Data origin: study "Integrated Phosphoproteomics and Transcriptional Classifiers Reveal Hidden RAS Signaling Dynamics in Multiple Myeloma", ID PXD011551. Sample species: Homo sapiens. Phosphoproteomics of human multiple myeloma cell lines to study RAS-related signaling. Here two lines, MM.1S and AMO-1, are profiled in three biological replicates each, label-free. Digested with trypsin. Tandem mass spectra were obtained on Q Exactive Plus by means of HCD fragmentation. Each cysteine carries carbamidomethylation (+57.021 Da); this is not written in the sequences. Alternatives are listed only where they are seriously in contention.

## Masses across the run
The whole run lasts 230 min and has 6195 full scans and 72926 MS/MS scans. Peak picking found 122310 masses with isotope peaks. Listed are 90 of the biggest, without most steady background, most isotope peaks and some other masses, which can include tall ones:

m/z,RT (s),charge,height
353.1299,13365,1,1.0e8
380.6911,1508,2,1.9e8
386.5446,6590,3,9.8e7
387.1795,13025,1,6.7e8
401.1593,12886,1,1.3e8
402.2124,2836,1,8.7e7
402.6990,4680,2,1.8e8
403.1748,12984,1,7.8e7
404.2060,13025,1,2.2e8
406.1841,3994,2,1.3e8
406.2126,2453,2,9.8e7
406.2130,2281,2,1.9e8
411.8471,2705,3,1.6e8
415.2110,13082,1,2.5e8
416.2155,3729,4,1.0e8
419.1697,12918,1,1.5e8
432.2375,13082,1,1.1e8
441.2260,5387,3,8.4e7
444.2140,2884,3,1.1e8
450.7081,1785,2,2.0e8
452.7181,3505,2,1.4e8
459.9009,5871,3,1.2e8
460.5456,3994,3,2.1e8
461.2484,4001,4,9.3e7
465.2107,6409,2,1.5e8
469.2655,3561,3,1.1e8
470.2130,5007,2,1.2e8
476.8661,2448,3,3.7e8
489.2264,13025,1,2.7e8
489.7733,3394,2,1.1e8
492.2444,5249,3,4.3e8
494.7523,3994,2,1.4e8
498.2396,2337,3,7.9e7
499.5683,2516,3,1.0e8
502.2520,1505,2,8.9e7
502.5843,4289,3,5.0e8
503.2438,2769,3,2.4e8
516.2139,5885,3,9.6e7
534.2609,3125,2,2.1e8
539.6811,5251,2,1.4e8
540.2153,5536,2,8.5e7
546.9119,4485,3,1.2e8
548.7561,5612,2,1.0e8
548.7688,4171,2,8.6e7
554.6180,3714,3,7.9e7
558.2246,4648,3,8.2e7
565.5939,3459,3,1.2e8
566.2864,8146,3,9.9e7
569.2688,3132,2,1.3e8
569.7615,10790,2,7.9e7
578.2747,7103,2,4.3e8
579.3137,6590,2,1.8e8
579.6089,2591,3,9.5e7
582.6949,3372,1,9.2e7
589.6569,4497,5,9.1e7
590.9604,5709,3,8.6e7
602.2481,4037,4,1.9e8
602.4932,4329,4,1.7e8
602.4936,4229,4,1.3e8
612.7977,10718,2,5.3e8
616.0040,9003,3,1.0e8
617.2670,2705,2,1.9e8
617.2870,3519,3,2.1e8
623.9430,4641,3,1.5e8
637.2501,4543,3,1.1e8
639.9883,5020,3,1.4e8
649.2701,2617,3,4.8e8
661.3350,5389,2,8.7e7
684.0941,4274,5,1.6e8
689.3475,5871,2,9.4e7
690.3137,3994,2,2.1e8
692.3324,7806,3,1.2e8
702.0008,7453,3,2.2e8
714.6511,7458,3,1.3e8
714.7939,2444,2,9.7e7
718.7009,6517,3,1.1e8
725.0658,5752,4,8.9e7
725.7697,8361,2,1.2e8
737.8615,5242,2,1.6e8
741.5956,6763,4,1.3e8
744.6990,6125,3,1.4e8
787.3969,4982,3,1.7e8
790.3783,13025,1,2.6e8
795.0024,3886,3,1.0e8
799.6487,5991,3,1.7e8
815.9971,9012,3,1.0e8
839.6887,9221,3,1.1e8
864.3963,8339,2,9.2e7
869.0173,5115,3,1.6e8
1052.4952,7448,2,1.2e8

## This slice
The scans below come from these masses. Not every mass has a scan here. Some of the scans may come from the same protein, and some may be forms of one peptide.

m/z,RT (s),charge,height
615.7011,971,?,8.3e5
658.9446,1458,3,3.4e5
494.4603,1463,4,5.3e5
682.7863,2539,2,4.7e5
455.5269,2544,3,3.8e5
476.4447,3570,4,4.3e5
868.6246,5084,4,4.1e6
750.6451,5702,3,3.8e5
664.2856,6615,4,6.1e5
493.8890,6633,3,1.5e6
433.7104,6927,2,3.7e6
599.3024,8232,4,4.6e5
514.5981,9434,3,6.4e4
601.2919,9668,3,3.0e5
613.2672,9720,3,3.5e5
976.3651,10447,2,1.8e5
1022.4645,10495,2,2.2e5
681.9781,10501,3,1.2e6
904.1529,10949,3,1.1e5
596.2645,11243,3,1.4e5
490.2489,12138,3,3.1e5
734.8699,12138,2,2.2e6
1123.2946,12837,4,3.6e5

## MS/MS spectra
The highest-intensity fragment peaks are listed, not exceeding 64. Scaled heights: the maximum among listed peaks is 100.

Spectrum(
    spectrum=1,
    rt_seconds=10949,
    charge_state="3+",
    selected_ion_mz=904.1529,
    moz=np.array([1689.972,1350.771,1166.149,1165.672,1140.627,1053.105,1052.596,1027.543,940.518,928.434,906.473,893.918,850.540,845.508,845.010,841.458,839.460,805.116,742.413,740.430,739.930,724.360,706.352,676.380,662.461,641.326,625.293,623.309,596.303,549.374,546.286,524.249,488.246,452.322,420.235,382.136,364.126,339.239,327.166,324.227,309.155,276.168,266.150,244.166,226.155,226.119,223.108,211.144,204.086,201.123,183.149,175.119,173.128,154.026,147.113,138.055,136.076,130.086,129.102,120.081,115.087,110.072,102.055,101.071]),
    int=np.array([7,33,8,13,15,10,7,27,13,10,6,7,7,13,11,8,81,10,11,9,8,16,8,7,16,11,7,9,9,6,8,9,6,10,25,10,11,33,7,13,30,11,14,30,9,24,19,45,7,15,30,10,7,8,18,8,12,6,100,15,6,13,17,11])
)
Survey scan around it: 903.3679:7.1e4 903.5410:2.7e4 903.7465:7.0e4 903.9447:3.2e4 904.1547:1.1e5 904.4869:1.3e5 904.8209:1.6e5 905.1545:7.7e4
Interpreted peaks: imm Q 101.071 | y1-H2O 129.102 | y1-NH3 130.086 | y1 147.113 | a2 173.128 | b2 201.123 | y2-H2O 226.155 | y2 244.166 | int PQT-H2O 309.155 | int PLI 324.227 | int PQT 327.166 | int PIK 339.239 | b3-H2O 364.126 | b3 382.136 | y8^2 420.235 | int IKPL 452.322 | y5 546.286 | int PIKPL 549.374 | int PPVSSQ 596.303 | int PQTNTV 641.326 | int PIKPLI 662.461 | b7-H3PO4 724.360 | y14^2 739.930 | y14^2 isotope 740.430 | y7 742.413 | y8 839.460 | y16^2 845.010 | y16^2 isotope 845.508 | y9 940.518 | y10 1027.543 | y20^2 1052.596 | y20^2 isotope 1053.105 | y11 1140.627 | y13 1350.771
Putative IDs:
1. IST(ph)PQTNTVPIKPLISTPPVSSQPK (prob. 0.95)

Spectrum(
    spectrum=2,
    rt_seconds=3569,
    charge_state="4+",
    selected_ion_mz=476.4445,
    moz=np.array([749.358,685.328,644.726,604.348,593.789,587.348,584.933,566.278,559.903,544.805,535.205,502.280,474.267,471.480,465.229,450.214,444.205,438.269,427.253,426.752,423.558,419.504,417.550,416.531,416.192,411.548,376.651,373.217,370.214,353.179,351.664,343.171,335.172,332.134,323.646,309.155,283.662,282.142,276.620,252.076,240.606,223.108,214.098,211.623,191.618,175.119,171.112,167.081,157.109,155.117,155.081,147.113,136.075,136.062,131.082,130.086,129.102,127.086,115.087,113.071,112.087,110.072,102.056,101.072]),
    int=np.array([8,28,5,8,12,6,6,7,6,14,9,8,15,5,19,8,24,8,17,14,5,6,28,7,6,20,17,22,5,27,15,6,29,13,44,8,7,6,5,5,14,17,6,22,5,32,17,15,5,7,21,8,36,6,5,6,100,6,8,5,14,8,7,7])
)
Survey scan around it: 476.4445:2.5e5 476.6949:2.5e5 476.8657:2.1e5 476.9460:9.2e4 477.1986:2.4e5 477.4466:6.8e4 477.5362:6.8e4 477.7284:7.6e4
Interpreted peaks: no ion series assigned
Putative IDs: no confident match

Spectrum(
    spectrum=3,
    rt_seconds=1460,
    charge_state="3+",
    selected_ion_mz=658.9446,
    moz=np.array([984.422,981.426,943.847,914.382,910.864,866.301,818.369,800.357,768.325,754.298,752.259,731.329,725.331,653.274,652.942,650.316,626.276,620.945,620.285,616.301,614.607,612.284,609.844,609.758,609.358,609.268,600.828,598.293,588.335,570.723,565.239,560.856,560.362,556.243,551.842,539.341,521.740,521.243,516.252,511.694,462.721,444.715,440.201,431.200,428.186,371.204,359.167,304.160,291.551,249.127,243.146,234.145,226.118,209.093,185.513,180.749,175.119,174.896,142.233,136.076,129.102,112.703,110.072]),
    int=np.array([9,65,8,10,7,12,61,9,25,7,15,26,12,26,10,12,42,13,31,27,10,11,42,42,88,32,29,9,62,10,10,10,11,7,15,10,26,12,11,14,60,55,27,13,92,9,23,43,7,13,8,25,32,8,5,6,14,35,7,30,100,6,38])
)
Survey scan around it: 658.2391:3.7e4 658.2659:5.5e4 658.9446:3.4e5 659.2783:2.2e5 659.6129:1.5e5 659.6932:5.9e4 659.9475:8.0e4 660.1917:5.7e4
Interpreted peaks: imm H 110.072 | y1-H2O 129.102 | imm Y 136.076 | y2 234.145 | b3 359.167 | y3 371.204 | b4-H3PO4 428.186 | b9-NH3^2 570.723 | y6-H2O 598.293 | y11^2 612.284 | y6 616.301 | parent-H2O^3 652.942 | y13^2 725.331 | y7 731.329 | b6 752.259 | b7-H3PO4 768.325 | y8-H2O 800.357 | y8 818.369 | b7 866.301 | y9 981.426
Putative IDs:
1. RSDS(ph)PENKYSDSTGHSK (prob. 0.98)

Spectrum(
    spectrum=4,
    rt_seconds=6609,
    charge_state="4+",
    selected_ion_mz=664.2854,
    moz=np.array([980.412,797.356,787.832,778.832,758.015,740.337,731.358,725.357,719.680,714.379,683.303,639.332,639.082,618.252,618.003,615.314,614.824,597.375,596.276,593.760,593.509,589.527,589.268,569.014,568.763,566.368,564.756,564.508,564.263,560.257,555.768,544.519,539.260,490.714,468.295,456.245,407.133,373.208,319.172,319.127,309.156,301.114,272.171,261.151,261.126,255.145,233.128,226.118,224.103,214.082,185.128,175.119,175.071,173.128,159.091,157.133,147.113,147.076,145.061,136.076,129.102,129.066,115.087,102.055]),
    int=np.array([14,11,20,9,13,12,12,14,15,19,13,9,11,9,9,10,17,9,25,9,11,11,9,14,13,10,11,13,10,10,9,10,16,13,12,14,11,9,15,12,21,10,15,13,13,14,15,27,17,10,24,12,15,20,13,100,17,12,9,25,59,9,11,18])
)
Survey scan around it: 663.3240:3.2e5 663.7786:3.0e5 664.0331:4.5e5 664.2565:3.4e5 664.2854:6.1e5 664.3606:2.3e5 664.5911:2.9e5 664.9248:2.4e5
Interpreted peaks: no ion series assigned
Putative IDs: no confident match

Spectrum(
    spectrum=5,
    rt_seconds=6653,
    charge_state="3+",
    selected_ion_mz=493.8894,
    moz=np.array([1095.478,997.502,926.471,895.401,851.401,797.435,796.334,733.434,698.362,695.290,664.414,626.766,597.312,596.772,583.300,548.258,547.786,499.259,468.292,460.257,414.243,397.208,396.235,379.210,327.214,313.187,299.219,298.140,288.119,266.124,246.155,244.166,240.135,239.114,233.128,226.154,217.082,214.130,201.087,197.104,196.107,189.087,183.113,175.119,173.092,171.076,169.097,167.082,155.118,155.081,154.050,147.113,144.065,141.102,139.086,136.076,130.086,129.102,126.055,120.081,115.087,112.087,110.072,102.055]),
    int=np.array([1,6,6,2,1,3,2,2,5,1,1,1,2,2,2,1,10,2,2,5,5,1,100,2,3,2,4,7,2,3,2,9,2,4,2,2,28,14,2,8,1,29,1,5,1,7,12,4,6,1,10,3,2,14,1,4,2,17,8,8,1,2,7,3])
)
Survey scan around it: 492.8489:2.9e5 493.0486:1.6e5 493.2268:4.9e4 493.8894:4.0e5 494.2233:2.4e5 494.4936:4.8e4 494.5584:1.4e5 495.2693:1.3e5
Interpreted peaks: imm E 102.055 | imm H 110.072 | imm F 120.081 | y1-H2O 129.102 | y1-NH3 130.086 | y1 147.113 | a2 189.087 | b2 217.082 | y2-H2O 226.154 | int APA 240.135 | y2 244.166 | b3 288.119 | int EAP 298.140 | y3-H3PO4 313.187 | int PAEV 397.208 | y4-H3PO4 460.257 | y9-H3PO4^2 499.259 | y10-H3PO4^2 547.786 | y11-H3PO4^2 583.300 | y10^2 596.772 | y5-H3PO4 597.312 | y5 695.290 | y6-H3PO4 698.362 | y6 796.334 | y7-H3PO4 797.435 | y7 895.401 | y8-H3PO4 926.471 | y9-H3PO4 997.502 | y9 1095.478
Putative IDs:
1. SEAPAEVTHFS(ph)PK (prob. 0.99)

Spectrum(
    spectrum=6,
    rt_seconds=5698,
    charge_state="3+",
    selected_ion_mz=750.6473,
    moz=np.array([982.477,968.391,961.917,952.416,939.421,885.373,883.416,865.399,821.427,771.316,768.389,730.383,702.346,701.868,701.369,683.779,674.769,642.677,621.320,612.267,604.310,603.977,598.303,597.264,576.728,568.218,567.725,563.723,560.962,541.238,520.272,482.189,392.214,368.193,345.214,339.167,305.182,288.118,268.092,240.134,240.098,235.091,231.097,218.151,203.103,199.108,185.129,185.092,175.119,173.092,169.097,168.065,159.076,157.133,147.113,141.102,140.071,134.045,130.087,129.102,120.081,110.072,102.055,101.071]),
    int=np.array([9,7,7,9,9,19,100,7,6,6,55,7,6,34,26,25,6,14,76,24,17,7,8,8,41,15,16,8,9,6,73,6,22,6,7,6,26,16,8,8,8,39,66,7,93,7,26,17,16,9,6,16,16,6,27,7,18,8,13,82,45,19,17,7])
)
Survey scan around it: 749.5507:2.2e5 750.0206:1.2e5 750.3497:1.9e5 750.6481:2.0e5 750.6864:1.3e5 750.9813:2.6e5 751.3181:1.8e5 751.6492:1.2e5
Interpreted peaks: imm E 102.055 | imm H 110.072 | imm F 120.081 | y1-H2O 129.102 | y1-NH3 130.087 | y1 147.113 | int GT 159.076 | int TA 173.092 | a2 203.103 | y2 218.151 | b2 231.097 | b3 288.118 | y3 305.182 | y4 392.214 | y6 520.272 | b6 597.264 | y7 621.320 | y13-NH3^2 674.769 | y8 768.389 | y9-H2O 865.399 | y9 883.416 | b9 885.373 | y10 982.477
Putative IDs:
1. TEGTAHSSNTS(ph)DVDFTGASSAK (prob. 0.60)
2. TEGTAHSSNT(ph)SDVDFTGASSAK (prob. 0.30)

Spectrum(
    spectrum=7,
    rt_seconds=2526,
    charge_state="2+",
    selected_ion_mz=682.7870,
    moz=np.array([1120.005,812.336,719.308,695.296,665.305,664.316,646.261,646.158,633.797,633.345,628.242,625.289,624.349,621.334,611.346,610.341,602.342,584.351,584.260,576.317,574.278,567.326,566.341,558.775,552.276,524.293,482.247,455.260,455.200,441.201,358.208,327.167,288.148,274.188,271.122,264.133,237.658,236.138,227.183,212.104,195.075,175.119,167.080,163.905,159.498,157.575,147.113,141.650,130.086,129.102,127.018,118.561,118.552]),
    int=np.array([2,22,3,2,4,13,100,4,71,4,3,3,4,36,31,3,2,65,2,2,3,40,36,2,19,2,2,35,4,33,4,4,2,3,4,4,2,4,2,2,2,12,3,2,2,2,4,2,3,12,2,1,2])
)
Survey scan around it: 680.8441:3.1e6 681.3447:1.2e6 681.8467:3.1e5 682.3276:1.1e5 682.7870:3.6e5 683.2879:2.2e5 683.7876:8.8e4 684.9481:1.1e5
Interpreted peaks: y1-H2O 129.102 | y1-NH3 130.086 | y1 147.113 | int PN 212.104 | b2-NH3 271.122 | b2 288.148 | y3 358.208 | b9-H3PO4^2 455.200 | y4 455.260 | y6-H3PO4 621.334 | b6-H2O 628.242 | parent-H3PO4^2 633.797 | b6 646.261 | y6 719.308 | b8-H3PO4 812.336
Putative IDs:
1. MRDAGDPS(ph)PPNK (prob. 0.99)

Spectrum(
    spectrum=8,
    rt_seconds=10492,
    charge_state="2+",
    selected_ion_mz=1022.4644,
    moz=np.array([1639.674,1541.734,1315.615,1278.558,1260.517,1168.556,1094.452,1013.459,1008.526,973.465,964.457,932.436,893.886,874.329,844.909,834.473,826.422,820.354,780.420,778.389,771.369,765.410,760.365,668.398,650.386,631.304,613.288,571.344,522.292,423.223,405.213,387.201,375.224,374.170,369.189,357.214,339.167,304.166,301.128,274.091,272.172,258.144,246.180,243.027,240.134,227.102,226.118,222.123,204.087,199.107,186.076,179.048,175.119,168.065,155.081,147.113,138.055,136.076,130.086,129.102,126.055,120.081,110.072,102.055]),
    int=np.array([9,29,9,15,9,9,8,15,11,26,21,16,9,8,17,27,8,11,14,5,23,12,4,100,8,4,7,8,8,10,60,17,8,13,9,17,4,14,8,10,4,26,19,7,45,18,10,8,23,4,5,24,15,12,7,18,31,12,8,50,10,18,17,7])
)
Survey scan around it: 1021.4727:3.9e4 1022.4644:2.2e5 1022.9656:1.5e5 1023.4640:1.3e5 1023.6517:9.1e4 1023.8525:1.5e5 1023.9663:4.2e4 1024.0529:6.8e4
Interpreted peaks: a1 102.055 | imm F 120.081 | y1-H2O 129.102 | y1-NH3 130.086 | y1 147.113 | int PE-CO 199.107 | int PE 227.102 | b2-H2O 240.134 | y2 246.180 | b2 258.144 | y3-H2O 357.214 | int FPE 374.170 | y3 375.224 | b3-H2O 387.201 | b3 405.213 | int PPVE 423.223 | int PPVEV 522.292 | y5 571.344 | b5-H2O 613.288 | b5 631.304 | y6-H2O 650.386 | y6 668.398 | b6-H2O 760.365 | y14-H3PO4^2 771.369 | y14^2 820.354 | y8-H3PO4 834.473 | y15-H3PO4^2 844.909 | y15^2 893.886 | y8 932.436 | parent-H3PO4^2 973.465 | y10-H3PO4 1008.526 | parent-H2O^2 1013.459 | b9-H2O 1094.452 | y11-H3PO4 1168.556 | b11-H3PO4 1278.558 | y12-H3PO4 1315.615 | y14-H3PO4 1541.734
Putative IDs:
1. EKFPEFCSSPS(ph)PPVEVK (prob. 0.95)

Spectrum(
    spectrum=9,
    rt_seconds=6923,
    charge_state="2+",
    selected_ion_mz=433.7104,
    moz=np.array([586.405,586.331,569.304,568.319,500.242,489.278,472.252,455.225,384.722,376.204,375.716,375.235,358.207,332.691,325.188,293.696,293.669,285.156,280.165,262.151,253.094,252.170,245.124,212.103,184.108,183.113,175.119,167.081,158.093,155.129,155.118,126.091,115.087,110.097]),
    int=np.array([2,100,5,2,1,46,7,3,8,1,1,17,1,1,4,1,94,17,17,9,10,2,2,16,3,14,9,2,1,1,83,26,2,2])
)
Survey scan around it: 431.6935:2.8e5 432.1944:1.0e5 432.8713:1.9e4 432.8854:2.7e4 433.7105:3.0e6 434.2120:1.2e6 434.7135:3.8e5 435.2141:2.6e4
Interpreted peaks: y1-NH3 158.093 | y1 175.119 | b2-H3PO4 183.113 | int PN-CO 184.108 | int PN 212.103 | y2-NH3 245.124 | a2 253.094 | y2 262.151 | b3-H3PO4 280.165 | y5-NH3^2 285.156 | y5^2 293.669 | int LPN 325.188 | y3-NH3 358.207 | y3 375.235 | parent-H3PO4^2 384.722 | y4-NH3 472.252 | y4 489.278 | y5-H2O 568.319 | y5-NH3 569.304 | y5 586.331
Putative IDs:
1. S(ph)LPNLSR (prob. 0.99)

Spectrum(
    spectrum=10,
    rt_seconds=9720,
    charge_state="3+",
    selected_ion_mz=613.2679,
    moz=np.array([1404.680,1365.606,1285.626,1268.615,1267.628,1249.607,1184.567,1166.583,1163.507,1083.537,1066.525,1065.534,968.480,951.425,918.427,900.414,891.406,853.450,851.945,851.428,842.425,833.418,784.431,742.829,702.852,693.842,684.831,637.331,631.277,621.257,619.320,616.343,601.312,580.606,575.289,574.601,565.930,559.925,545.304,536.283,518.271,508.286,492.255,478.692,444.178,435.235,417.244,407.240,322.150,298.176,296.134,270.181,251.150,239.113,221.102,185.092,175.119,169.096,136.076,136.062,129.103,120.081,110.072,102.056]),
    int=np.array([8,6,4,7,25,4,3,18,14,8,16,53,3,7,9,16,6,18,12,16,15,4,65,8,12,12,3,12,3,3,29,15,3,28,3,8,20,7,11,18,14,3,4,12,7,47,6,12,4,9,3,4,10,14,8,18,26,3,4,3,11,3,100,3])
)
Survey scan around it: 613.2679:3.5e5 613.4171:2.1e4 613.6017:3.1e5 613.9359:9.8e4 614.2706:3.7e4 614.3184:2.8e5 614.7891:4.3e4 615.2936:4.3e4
Interpreted peaks: imm E 102.056 | imm H 110.072 | int PA 169.096 | y1 175.119 | int HT-H2O 221.102 | int HT 239.113 | int LH 251.150 | y3 417.244 | b9-H3PO4^2 478.692 | y4 545.304 | parent-H3PO4^3 580.606 | y5 616.343 | y13-H3PO4^2 742.829 | y7 784.431 | y8-H3PO4 853.450 | y8 951.425 | y9-H3PO4 968.480 | y10-H3PO4 1065.534 | y10 1163.507
Putative IDs:
1. AALHTT(ph)PDS(ph)PAAQLER (prob. 0.55)
2. AALHT(ph)TPDS(ph)PAAQLER (prob. 0.40)

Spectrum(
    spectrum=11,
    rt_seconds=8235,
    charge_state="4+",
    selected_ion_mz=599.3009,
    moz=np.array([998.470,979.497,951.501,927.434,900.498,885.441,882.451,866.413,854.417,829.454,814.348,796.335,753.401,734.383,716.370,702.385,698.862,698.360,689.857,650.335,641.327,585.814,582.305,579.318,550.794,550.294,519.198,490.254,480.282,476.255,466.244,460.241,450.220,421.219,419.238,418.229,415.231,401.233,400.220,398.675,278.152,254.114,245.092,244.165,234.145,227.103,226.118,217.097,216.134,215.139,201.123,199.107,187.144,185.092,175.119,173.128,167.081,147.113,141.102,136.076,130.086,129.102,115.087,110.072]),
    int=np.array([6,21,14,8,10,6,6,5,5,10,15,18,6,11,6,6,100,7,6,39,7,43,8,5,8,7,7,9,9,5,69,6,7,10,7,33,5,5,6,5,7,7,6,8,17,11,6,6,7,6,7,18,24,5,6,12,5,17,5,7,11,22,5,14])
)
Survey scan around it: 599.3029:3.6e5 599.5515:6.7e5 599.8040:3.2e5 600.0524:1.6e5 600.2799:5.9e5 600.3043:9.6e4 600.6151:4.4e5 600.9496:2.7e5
Interpreted peaks: imm H 110.072 | y1-H2O 129.102 | y1-NH3 130.086 | y1 147.113 | int PS-H2O 167.081 | a2 173.128 | int PS 185.092 | int TI-CO 187.144 | int PT 199.107 | b2 201.123 | int TI 215.139 | y2-H2O 216.134 | int PQ 226.118 | int PE 227.103 | y2 234.145 | b7-H2O^2 398.675 | y4-H2O 400.220 | b8-H3PO4^2 415.231 | y4 418.229 | b4-H3PO4 421.219 | y14^3 466.244 | int PPTIA 480.282 | b4 519.198 | int PQGGLP 550.294 | y12^2 585.814 | y13-H2O^2 641.327 | y13^2 650.335 | y14-H2O^2 689.857 | y14^2 698.862 | b7-H3PO4 716.370 | y15^2 734.383 | b7-H2O 796.335 | b7 814.348 | b8-H3PO4 829.454 | b16-H2O^2 866.413 | b9-H3PO4 900.498 | b8 927.434 | b9 998.470
Putative IDs:
1. SLT(ph)HPPTIAPEGSRPQGGLPSSK (prob. 0.80)
2. S(ph)LTHPPTIAPEGSRPQGGLPSSK (prob. 0.10)

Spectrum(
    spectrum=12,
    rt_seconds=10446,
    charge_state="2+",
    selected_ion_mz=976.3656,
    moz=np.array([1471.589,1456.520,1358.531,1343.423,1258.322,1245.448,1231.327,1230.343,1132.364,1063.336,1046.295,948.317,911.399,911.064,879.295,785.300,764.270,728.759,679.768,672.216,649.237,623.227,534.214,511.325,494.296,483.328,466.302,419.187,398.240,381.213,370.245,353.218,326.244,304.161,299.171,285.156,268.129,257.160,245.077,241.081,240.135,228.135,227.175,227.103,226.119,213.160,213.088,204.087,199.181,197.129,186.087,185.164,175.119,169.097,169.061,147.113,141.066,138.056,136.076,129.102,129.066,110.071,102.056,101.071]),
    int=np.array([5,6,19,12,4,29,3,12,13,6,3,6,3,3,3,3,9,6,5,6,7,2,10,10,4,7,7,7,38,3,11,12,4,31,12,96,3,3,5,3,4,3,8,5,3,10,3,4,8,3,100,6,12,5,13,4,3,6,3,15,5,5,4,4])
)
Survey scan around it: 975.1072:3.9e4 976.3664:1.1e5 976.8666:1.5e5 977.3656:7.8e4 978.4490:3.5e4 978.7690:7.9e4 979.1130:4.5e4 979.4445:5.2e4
Interpreted peaks: imm Q 101.071 | imm E 102.056 | b2-NH3 169.061 | y1 175.119 | int VI-CO 185.164 | b2 186.087 | int II-CO 199.181 | int VI 213.160 | int II 227.175 | int QV 228.135 | int DE 245.077 | a3 257.160 | b3-NH3 268.129 | b3 285.156 | y2 304.161 | int VII 326.244 | a4 370.245 | b4-NH3 381.213 | b4 398.240 | y3 419.187 | a5 483.328 | b5-NH3 494.296 | b5 511.325 | y4 534.214 | y5 649.237 | y11-H3PO4^2 672.216 | y12-H3PO4^2 728.759 | y6 764.270 | y13-H3PO4^2 785.300 | y7 879.295 | y8-H3PO4 948.317 | y8 1046.295 | y9-H3PO4 1063.336 | y10-H3PO4 1230.343 | y11-H3PO4 1343.423 | y12-H3PO4 1456.520
Putative IDs:
1. GQVIIIS(ph)DS(ph)DDDDDER (prob. 0.99)

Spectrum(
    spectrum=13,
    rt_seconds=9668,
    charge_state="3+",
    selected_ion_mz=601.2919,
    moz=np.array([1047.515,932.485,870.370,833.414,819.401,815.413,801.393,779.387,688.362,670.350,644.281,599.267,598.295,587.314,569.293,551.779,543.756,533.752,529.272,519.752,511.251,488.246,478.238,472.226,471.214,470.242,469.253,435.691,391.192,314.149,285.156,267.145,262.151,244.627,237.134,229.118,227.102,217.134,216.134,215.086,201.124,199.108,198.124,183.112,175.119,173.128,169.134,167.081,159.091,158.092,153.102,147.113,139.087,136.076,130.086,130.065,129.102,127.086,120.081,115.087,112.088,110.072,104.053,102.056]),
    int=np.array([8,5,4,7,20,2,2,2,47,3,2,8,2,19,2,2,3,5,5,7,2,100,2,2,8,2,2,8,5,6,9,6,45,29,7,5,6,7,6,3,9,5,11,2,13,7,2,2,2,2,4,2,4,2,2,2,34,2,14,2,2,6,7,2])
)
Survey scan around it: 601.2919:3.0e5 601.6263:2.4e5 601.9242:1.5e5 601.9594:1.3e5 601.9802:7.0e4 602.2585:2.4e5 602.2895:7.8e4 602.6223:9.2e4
Interpreted peaks: imm E 102.056 | imm M 104.053 | imm R-NH3 112.088 | imm F 120.081 | y1-NH3 158.092 | int TV-CO 173.128 | y1 175.119 | int TV-H2O 183.112 | b2-H2O 198.124 | b2-NH3 199.108 | int TV 201.124 | b2 216.134 | int PE 227.102 | int DL 229.118 | y4^2 244.627 | y2 262.151 | b3-H3PO4 285.156 | y3 391.192 | b7^2 435.691 | y4 488.246 | b5-H3PO4 529.272 | y5 587.314 | b10-H2O^2 599.267 | y6-H2O 670.350 | y6 688.362 | y7-H2O 801.393 | y7 819.401 | b7 870.370 | y8 932.485 | y9 1047.515
Putative IDs:
1. KSS(ph)PFKDLMTVPESR (prob. 0.95)

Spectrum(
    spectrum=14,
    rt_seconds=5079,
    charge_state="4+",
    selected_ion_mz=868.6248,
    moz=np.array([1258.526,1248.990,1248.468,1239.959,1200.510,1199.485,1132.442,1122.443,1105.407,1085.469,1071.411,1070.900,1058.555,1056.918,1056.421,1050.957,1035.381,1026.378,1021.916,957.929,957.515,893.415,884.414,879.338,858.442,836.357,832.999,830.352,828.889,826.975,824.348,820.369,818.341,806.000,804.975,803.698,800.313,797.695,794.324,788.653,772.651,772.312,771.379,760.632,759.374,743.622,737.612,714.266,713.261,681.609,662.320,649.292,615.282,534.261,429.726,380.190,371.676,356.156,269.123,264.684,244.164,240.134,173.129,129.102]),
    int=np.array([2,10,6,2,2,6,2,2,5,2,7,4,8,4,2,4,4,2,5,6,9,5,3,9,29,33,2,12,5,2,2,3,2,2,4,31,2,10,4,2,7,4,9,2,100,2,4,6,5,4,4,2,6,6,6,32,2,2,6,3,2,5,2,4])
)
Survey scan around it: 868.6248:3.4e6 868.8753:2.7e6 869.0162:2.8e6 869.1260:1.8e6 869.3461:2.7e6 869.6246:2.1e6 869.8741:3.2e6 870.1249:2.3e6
Interpreted peaks: int GPN 269.123 | y7-NH3^2 371.676 | y7^2 380.190 | y8^2 429.726 | y5 534.261 | b6-H3PO4 615.282 | y6 662.320 | b6 713.261 | b20^3 714.266 | y7 759.374 | b23^3 804.975 | y8 858.442 | b8-H3PO4 879.338 | y18-H2O^2 893.415 | y9 957.515 | b20-H3PO4^2 1021.916 | b19-H2O^2 1026.378 | b19^2 1035.381 | y10 1058.555 | b20^2 1070.900 | b20^2 isotope 1071.411 | b21-H2O^2 1105.407 | b22-H3PO4^2 1122.443 | b24-H2O^2 1248.468
Putative IDs:
1. SSSQRS(ph)PS(ph)PGPNHTSNSSNASNATVVPQNSSAR with an M+1 precursor (prob. 0.20)
2. S(ph)SSQRSPS(ph)PGPNHTSNSSNASNATVVPQNSSAR with an M+1 precursor (prob. 0.10)
3. SSSQRS(ph)PSPGPNHTSNS(ph)SNASNATVVPQNSSAR with an M+1 precursor (prob. 0.10)
4. SS(ph)SQRSPS(ph)PGPNHTSNSSNASNATVVPQNSSAR with an M+1 precursor (prob. 0.05)

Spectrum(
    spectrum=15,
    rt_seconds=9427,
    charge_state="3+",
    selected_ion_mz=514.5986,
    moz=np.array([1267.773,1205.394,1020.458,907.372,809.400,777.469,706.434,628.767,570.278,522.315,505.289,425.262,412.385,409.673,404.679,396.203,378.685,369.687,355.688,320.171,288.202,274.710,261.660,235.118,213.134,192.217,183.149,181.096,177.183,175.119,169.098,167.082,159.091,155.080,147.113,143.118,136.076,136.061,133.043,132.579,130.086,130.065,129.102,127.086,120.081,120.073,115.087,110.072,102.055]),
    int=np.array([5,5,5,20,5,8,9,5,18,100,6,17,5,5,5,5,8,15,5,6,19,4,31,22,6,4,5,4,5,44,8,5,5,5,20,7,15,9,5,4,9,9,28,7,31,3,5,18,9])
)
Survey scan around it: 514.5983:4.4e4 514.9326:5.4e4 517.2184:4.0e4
Interpreted peaks: imm H 110.072 | imm W 159.091 | int PA 169.098 | y1 175.119 | y3^2 213.134 | int PH 235.118 | y4^2 261.660 | y2 288.202 | b7-H3PO4^2 369.687 | b7-H2O^2 409.673 | y3 425.262 | y4-NH3 505.289 | y4 522.315 | b5-H3PO4 570.278 | y6 706.434 | y7 777.469 | b8-H3PO4 809.400 | b8 907.372 | b9 1020.458
Putative IDs:
1. TGRS(ph)WPAAIPHLR (prob. 0.80)
2. T(ph)GRSWPAAIPHLR (prob. 0.15)

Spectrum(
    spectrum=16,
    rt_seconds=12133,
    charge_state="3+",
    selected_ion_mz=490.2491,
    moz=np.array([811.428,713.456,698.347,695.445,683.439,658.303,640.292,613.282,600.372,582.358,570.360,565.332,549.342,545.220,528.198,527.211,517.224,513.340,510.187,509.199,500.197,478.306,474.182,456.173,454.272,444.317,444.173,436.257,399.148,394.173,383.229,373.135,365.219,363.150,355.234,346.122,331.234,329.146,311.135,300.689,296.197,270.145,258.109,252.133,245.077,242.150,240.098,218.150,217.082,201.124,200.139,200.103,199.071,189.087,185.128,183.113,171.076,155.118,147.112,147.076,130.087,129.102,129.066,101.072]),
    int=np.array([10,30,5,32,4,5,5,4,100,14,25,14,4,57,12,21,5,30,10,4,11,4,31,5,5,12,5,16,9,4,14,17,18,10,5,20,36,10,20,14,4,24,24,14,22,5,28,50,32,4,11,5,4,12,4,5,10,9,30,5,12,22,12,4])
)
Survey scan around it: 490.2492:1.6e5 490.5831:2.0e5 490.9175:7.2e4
Interpreted peaks: imm Q 101.072 | y1-H2O 129.102 | y1-NH3 130.087 | y1 147.112 | int AL 185.128 | a2 189.087 | b2-H2O 199.071 | int QA 200.103 | y2-H2O 200.139 | y2-NH3 201.124 | b2 217.082 | y2 218.150 | int EQ-H2O 240.098 | int DE 245.077 | int EQ 258.109 | y6-H3PO4^2 300.689 | int EQA-H2O 311.135 | int EQA 329.146 | y3 331.234 | b3 346.122 | int DEQ 373.135 | int S(ph)IL 394.173 | int DEQA 444.173 | y4 444.317 | b4-H2O 456.173 | b4 474.182 | y5-H3PO4 513.340 | a5 517.224 | b5-H2O 527.211 | b5-NH3 528.198 | b5 545.220 | y6-H3PO4 600.372 | b6-H2O 640.292 | b6 658.303 | y6 698.347 | y7-H3PO4 713.456 | y7 811.428
Putative IDs:
1. TDEQALLSS(ph)ILAK (prob. 0.85)
2. TDEQALLS(ph)SILAK (prob. 0.15)

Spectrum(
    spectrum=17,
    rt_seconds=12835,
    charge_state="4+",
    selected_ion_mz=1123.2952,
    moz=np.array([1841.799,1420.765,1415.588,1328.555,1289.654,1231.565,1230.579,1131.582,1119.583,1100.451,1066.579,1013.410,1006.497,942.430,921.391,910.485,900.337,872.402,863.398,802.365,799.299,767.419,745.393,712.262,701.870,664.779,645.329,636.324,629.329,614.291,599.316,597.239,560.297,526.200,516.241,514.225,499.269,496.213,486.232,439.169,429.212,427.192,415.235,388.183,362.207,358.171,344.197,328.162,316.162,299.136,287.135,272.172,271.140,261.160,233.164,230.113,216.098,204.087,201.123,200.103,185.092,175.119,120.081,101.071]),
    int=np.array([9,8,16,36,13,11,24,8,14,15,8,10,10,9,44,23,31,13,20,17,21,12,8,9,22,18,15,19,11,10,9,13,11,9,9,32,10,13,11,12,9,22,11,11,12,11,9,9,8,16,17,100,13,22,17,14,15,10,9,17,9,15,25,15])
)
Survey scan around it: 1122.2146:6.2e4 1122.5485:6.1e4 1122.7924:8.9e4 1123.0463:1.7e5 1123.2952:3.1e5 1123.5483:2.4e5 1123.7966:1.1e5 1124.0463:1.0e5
Interpreted peaks: imm Q 101.071 | imm F 120.081 | y1 175.119 | a2 233.164 | b2 261.160 | b3-H2O 344.197 | b3 362.207 | b4-H2O 415.235 | b8 745.393 | y7-H2O 942.430 | b10 1006.497 | b11 1119.583 | b13-H2O 1289.654 | b14 1420.765
Putative IDs:
1. FLTAGPSAFNITSLISQAAQLS(ph)TQDIPLHEGIQM(ox)ERDTHR (prob. 0.20)
2. FLTAGPSAFNITSLISQAAQLSTQDIPLHEGIQM(ox)ERDT(ph)HR (prob. 0.10)
3. FLTAGPSAFNITSLISQAAQLST(ph)QDIPLHEGIQM(ox)ERDTHR (prob. 0.10)
4. FLTAGPSAFNITSLIS(ph)QAAQLSTQDIPLHEGIQM(ox)ERDTHR (prob. 0.10)

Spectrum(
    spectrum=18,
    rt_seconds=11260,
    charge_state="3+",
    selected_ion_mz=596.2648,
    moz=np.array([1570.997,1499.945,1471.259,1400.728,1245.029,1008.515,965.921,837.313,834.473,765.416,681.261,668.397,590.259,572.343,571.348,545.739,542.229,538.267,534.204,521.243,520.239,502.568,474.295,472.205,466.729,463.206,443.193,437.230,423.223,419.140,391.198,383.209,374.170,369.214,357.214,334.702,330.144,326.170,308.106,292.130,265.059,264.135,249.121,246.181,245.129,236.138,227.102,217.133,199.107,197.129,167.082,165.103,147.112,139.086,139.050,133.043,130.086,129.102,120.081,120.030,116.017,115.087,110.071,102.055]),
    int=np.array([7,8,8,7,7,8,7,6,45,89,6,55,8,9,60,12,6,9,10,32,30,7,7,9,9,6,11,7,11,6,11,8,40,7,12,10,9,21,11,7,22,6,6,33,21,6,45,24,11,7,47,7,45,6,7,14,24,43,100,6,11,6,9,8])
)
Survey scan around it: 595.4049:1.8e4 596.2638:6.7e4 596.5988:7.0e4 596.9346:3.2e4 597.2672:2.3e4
Against scan 8, the neutral mass is about 257.14 Da lighter. Shared peaks include that scan's y1, y2, y5 and y6. Moved by the same mass: that scan's b5 to 374.170 (b3 here).
Interpreted peaks: imm E 102.055 | imm F 120.081 | y1-H2O 129.102 | y1-NH3 130.086 | imm C(cam) 133.043 | y1 147.112 | int PV 197.129 | int PE-CO 199.107 | a2 217.133 | int PE 227.102 | b2 245.129 | y2 246.181 | int PS(ph) 265.059 | int FC 308.106 | int PVE 326.170 | y6^2 334.702 | y3-H2O 357.214 | y7-H3PO4^2 369.214 | b3 374.170 | int PPVE 423.223 | y8^2 466.729 | y4 474.295 | b4 521.243 | int PEFC 534.204 | y5 571.348 | parent-H2O^3 590.259 | y6 668.397 | b5 681.261 | y8-H3PO4 834.473 | b7-H2O 837.313
Putative IDs:
1. FPEFCSSPS(ph)PPVEVK (prob. 0.98)

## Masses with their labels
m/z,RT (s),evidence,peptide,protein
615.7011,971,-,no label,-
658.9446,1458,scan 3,RSDS(ph)PENKYSDSTGHSK,WAC
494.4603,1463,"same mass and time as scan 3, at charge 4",RSDS(ph)PENKYSDSTGHSK,WAC
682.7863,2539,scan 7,MRDAGDPS(ph)PPNK,WAC
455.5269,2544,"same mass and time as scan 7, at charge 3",MRDAGDPS(ph)PPNK,WAC
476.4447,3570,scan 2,no label,-
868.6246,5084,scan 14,SSSQRS(ph)PS(ph)PGPNHTSNSSNASNATVVPQNSSAR with an M+1 precursor (only a guess),"WAC, if the peptide is right"
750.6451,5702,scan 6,TEGTAHSSNTS(ph)DVDFTGASSAK (site uncertain),MTF2
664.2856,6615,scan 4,no label,-
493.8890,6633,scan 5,SEAPAEVTHFS(ph)PK,TTC33
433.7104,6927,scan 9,S(ph)LPNLSR,SLAIN2
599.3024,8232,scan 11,SLT(ph)HPPTIAPEGSRPQGGLPSSK (site uncertain),SETX
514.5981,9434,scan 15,TGRS(ph)WPAAIPHLR (site uncertain),MTF2
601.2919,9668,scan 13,KSS(ph)PFKDLMTVPESR,SETX
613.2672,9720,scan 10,AALHTT(ph)PDS(ph)PAAQLER (site uncertain),ZNF316
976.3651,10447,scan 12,GQVIIIS(ph)DS(ph)DDDDDER,SETX
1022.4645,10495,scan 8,EKFPEFCSSPS(ph)PPVEVK,INTS3
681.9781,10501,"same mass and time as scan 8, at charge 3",EKFPEFCSSPS(ph)PPVEVK,INTS3
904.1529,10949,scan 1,IST(ph)PQTNTVPIKPLISTPPVSSQPK,WAC
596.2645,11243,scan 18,FPEFCSSPS(ph)PPVEVK,INTS3
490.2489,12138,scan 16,TDEQALLSS(ph)ILAK (site uncertain),LAMTOR1
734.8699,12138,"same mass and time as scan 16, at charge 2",TDEQALLSS(ph)ILAK (site uncertain),LAMTOR1
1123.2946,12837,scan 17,FLTAGPSAFNITSLISQAAQLS(ph)TQDIPLHEGIQM(ox)ERDTHR (only a guess),"a variant or close relative of WAC, if the peptide is right"

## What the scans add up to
- Scans 1, 3 and 7: 3 peptides of WW domain-containing adapter protein with coiled-coil (WAC, Q9BTA9). These scans cover residues 46-57, 61-77 and 455-479 of its 647 residues. Scans 14 and 17 may belong here too.
- Scans 6 and 15: 2 peptides of Metal-response element-binding transcription factor 2 (MTF2, Q9Y483). These scans cover residues 442-463 and 485-497 of its 593 residues.
- Scans 8 and 18: 2 peptides of Integrator complex subunit 3 (INTS3, Q68E01). These scans cover residues 492-508 of its 1043 residues.
- Scans 11, 12 and 13: 3 peptides of Probable helicase senataxin (SETX, Q7Z333). These scans cover residues 909-923, 1011-1026 and 2472-2494 of its 2677 residues.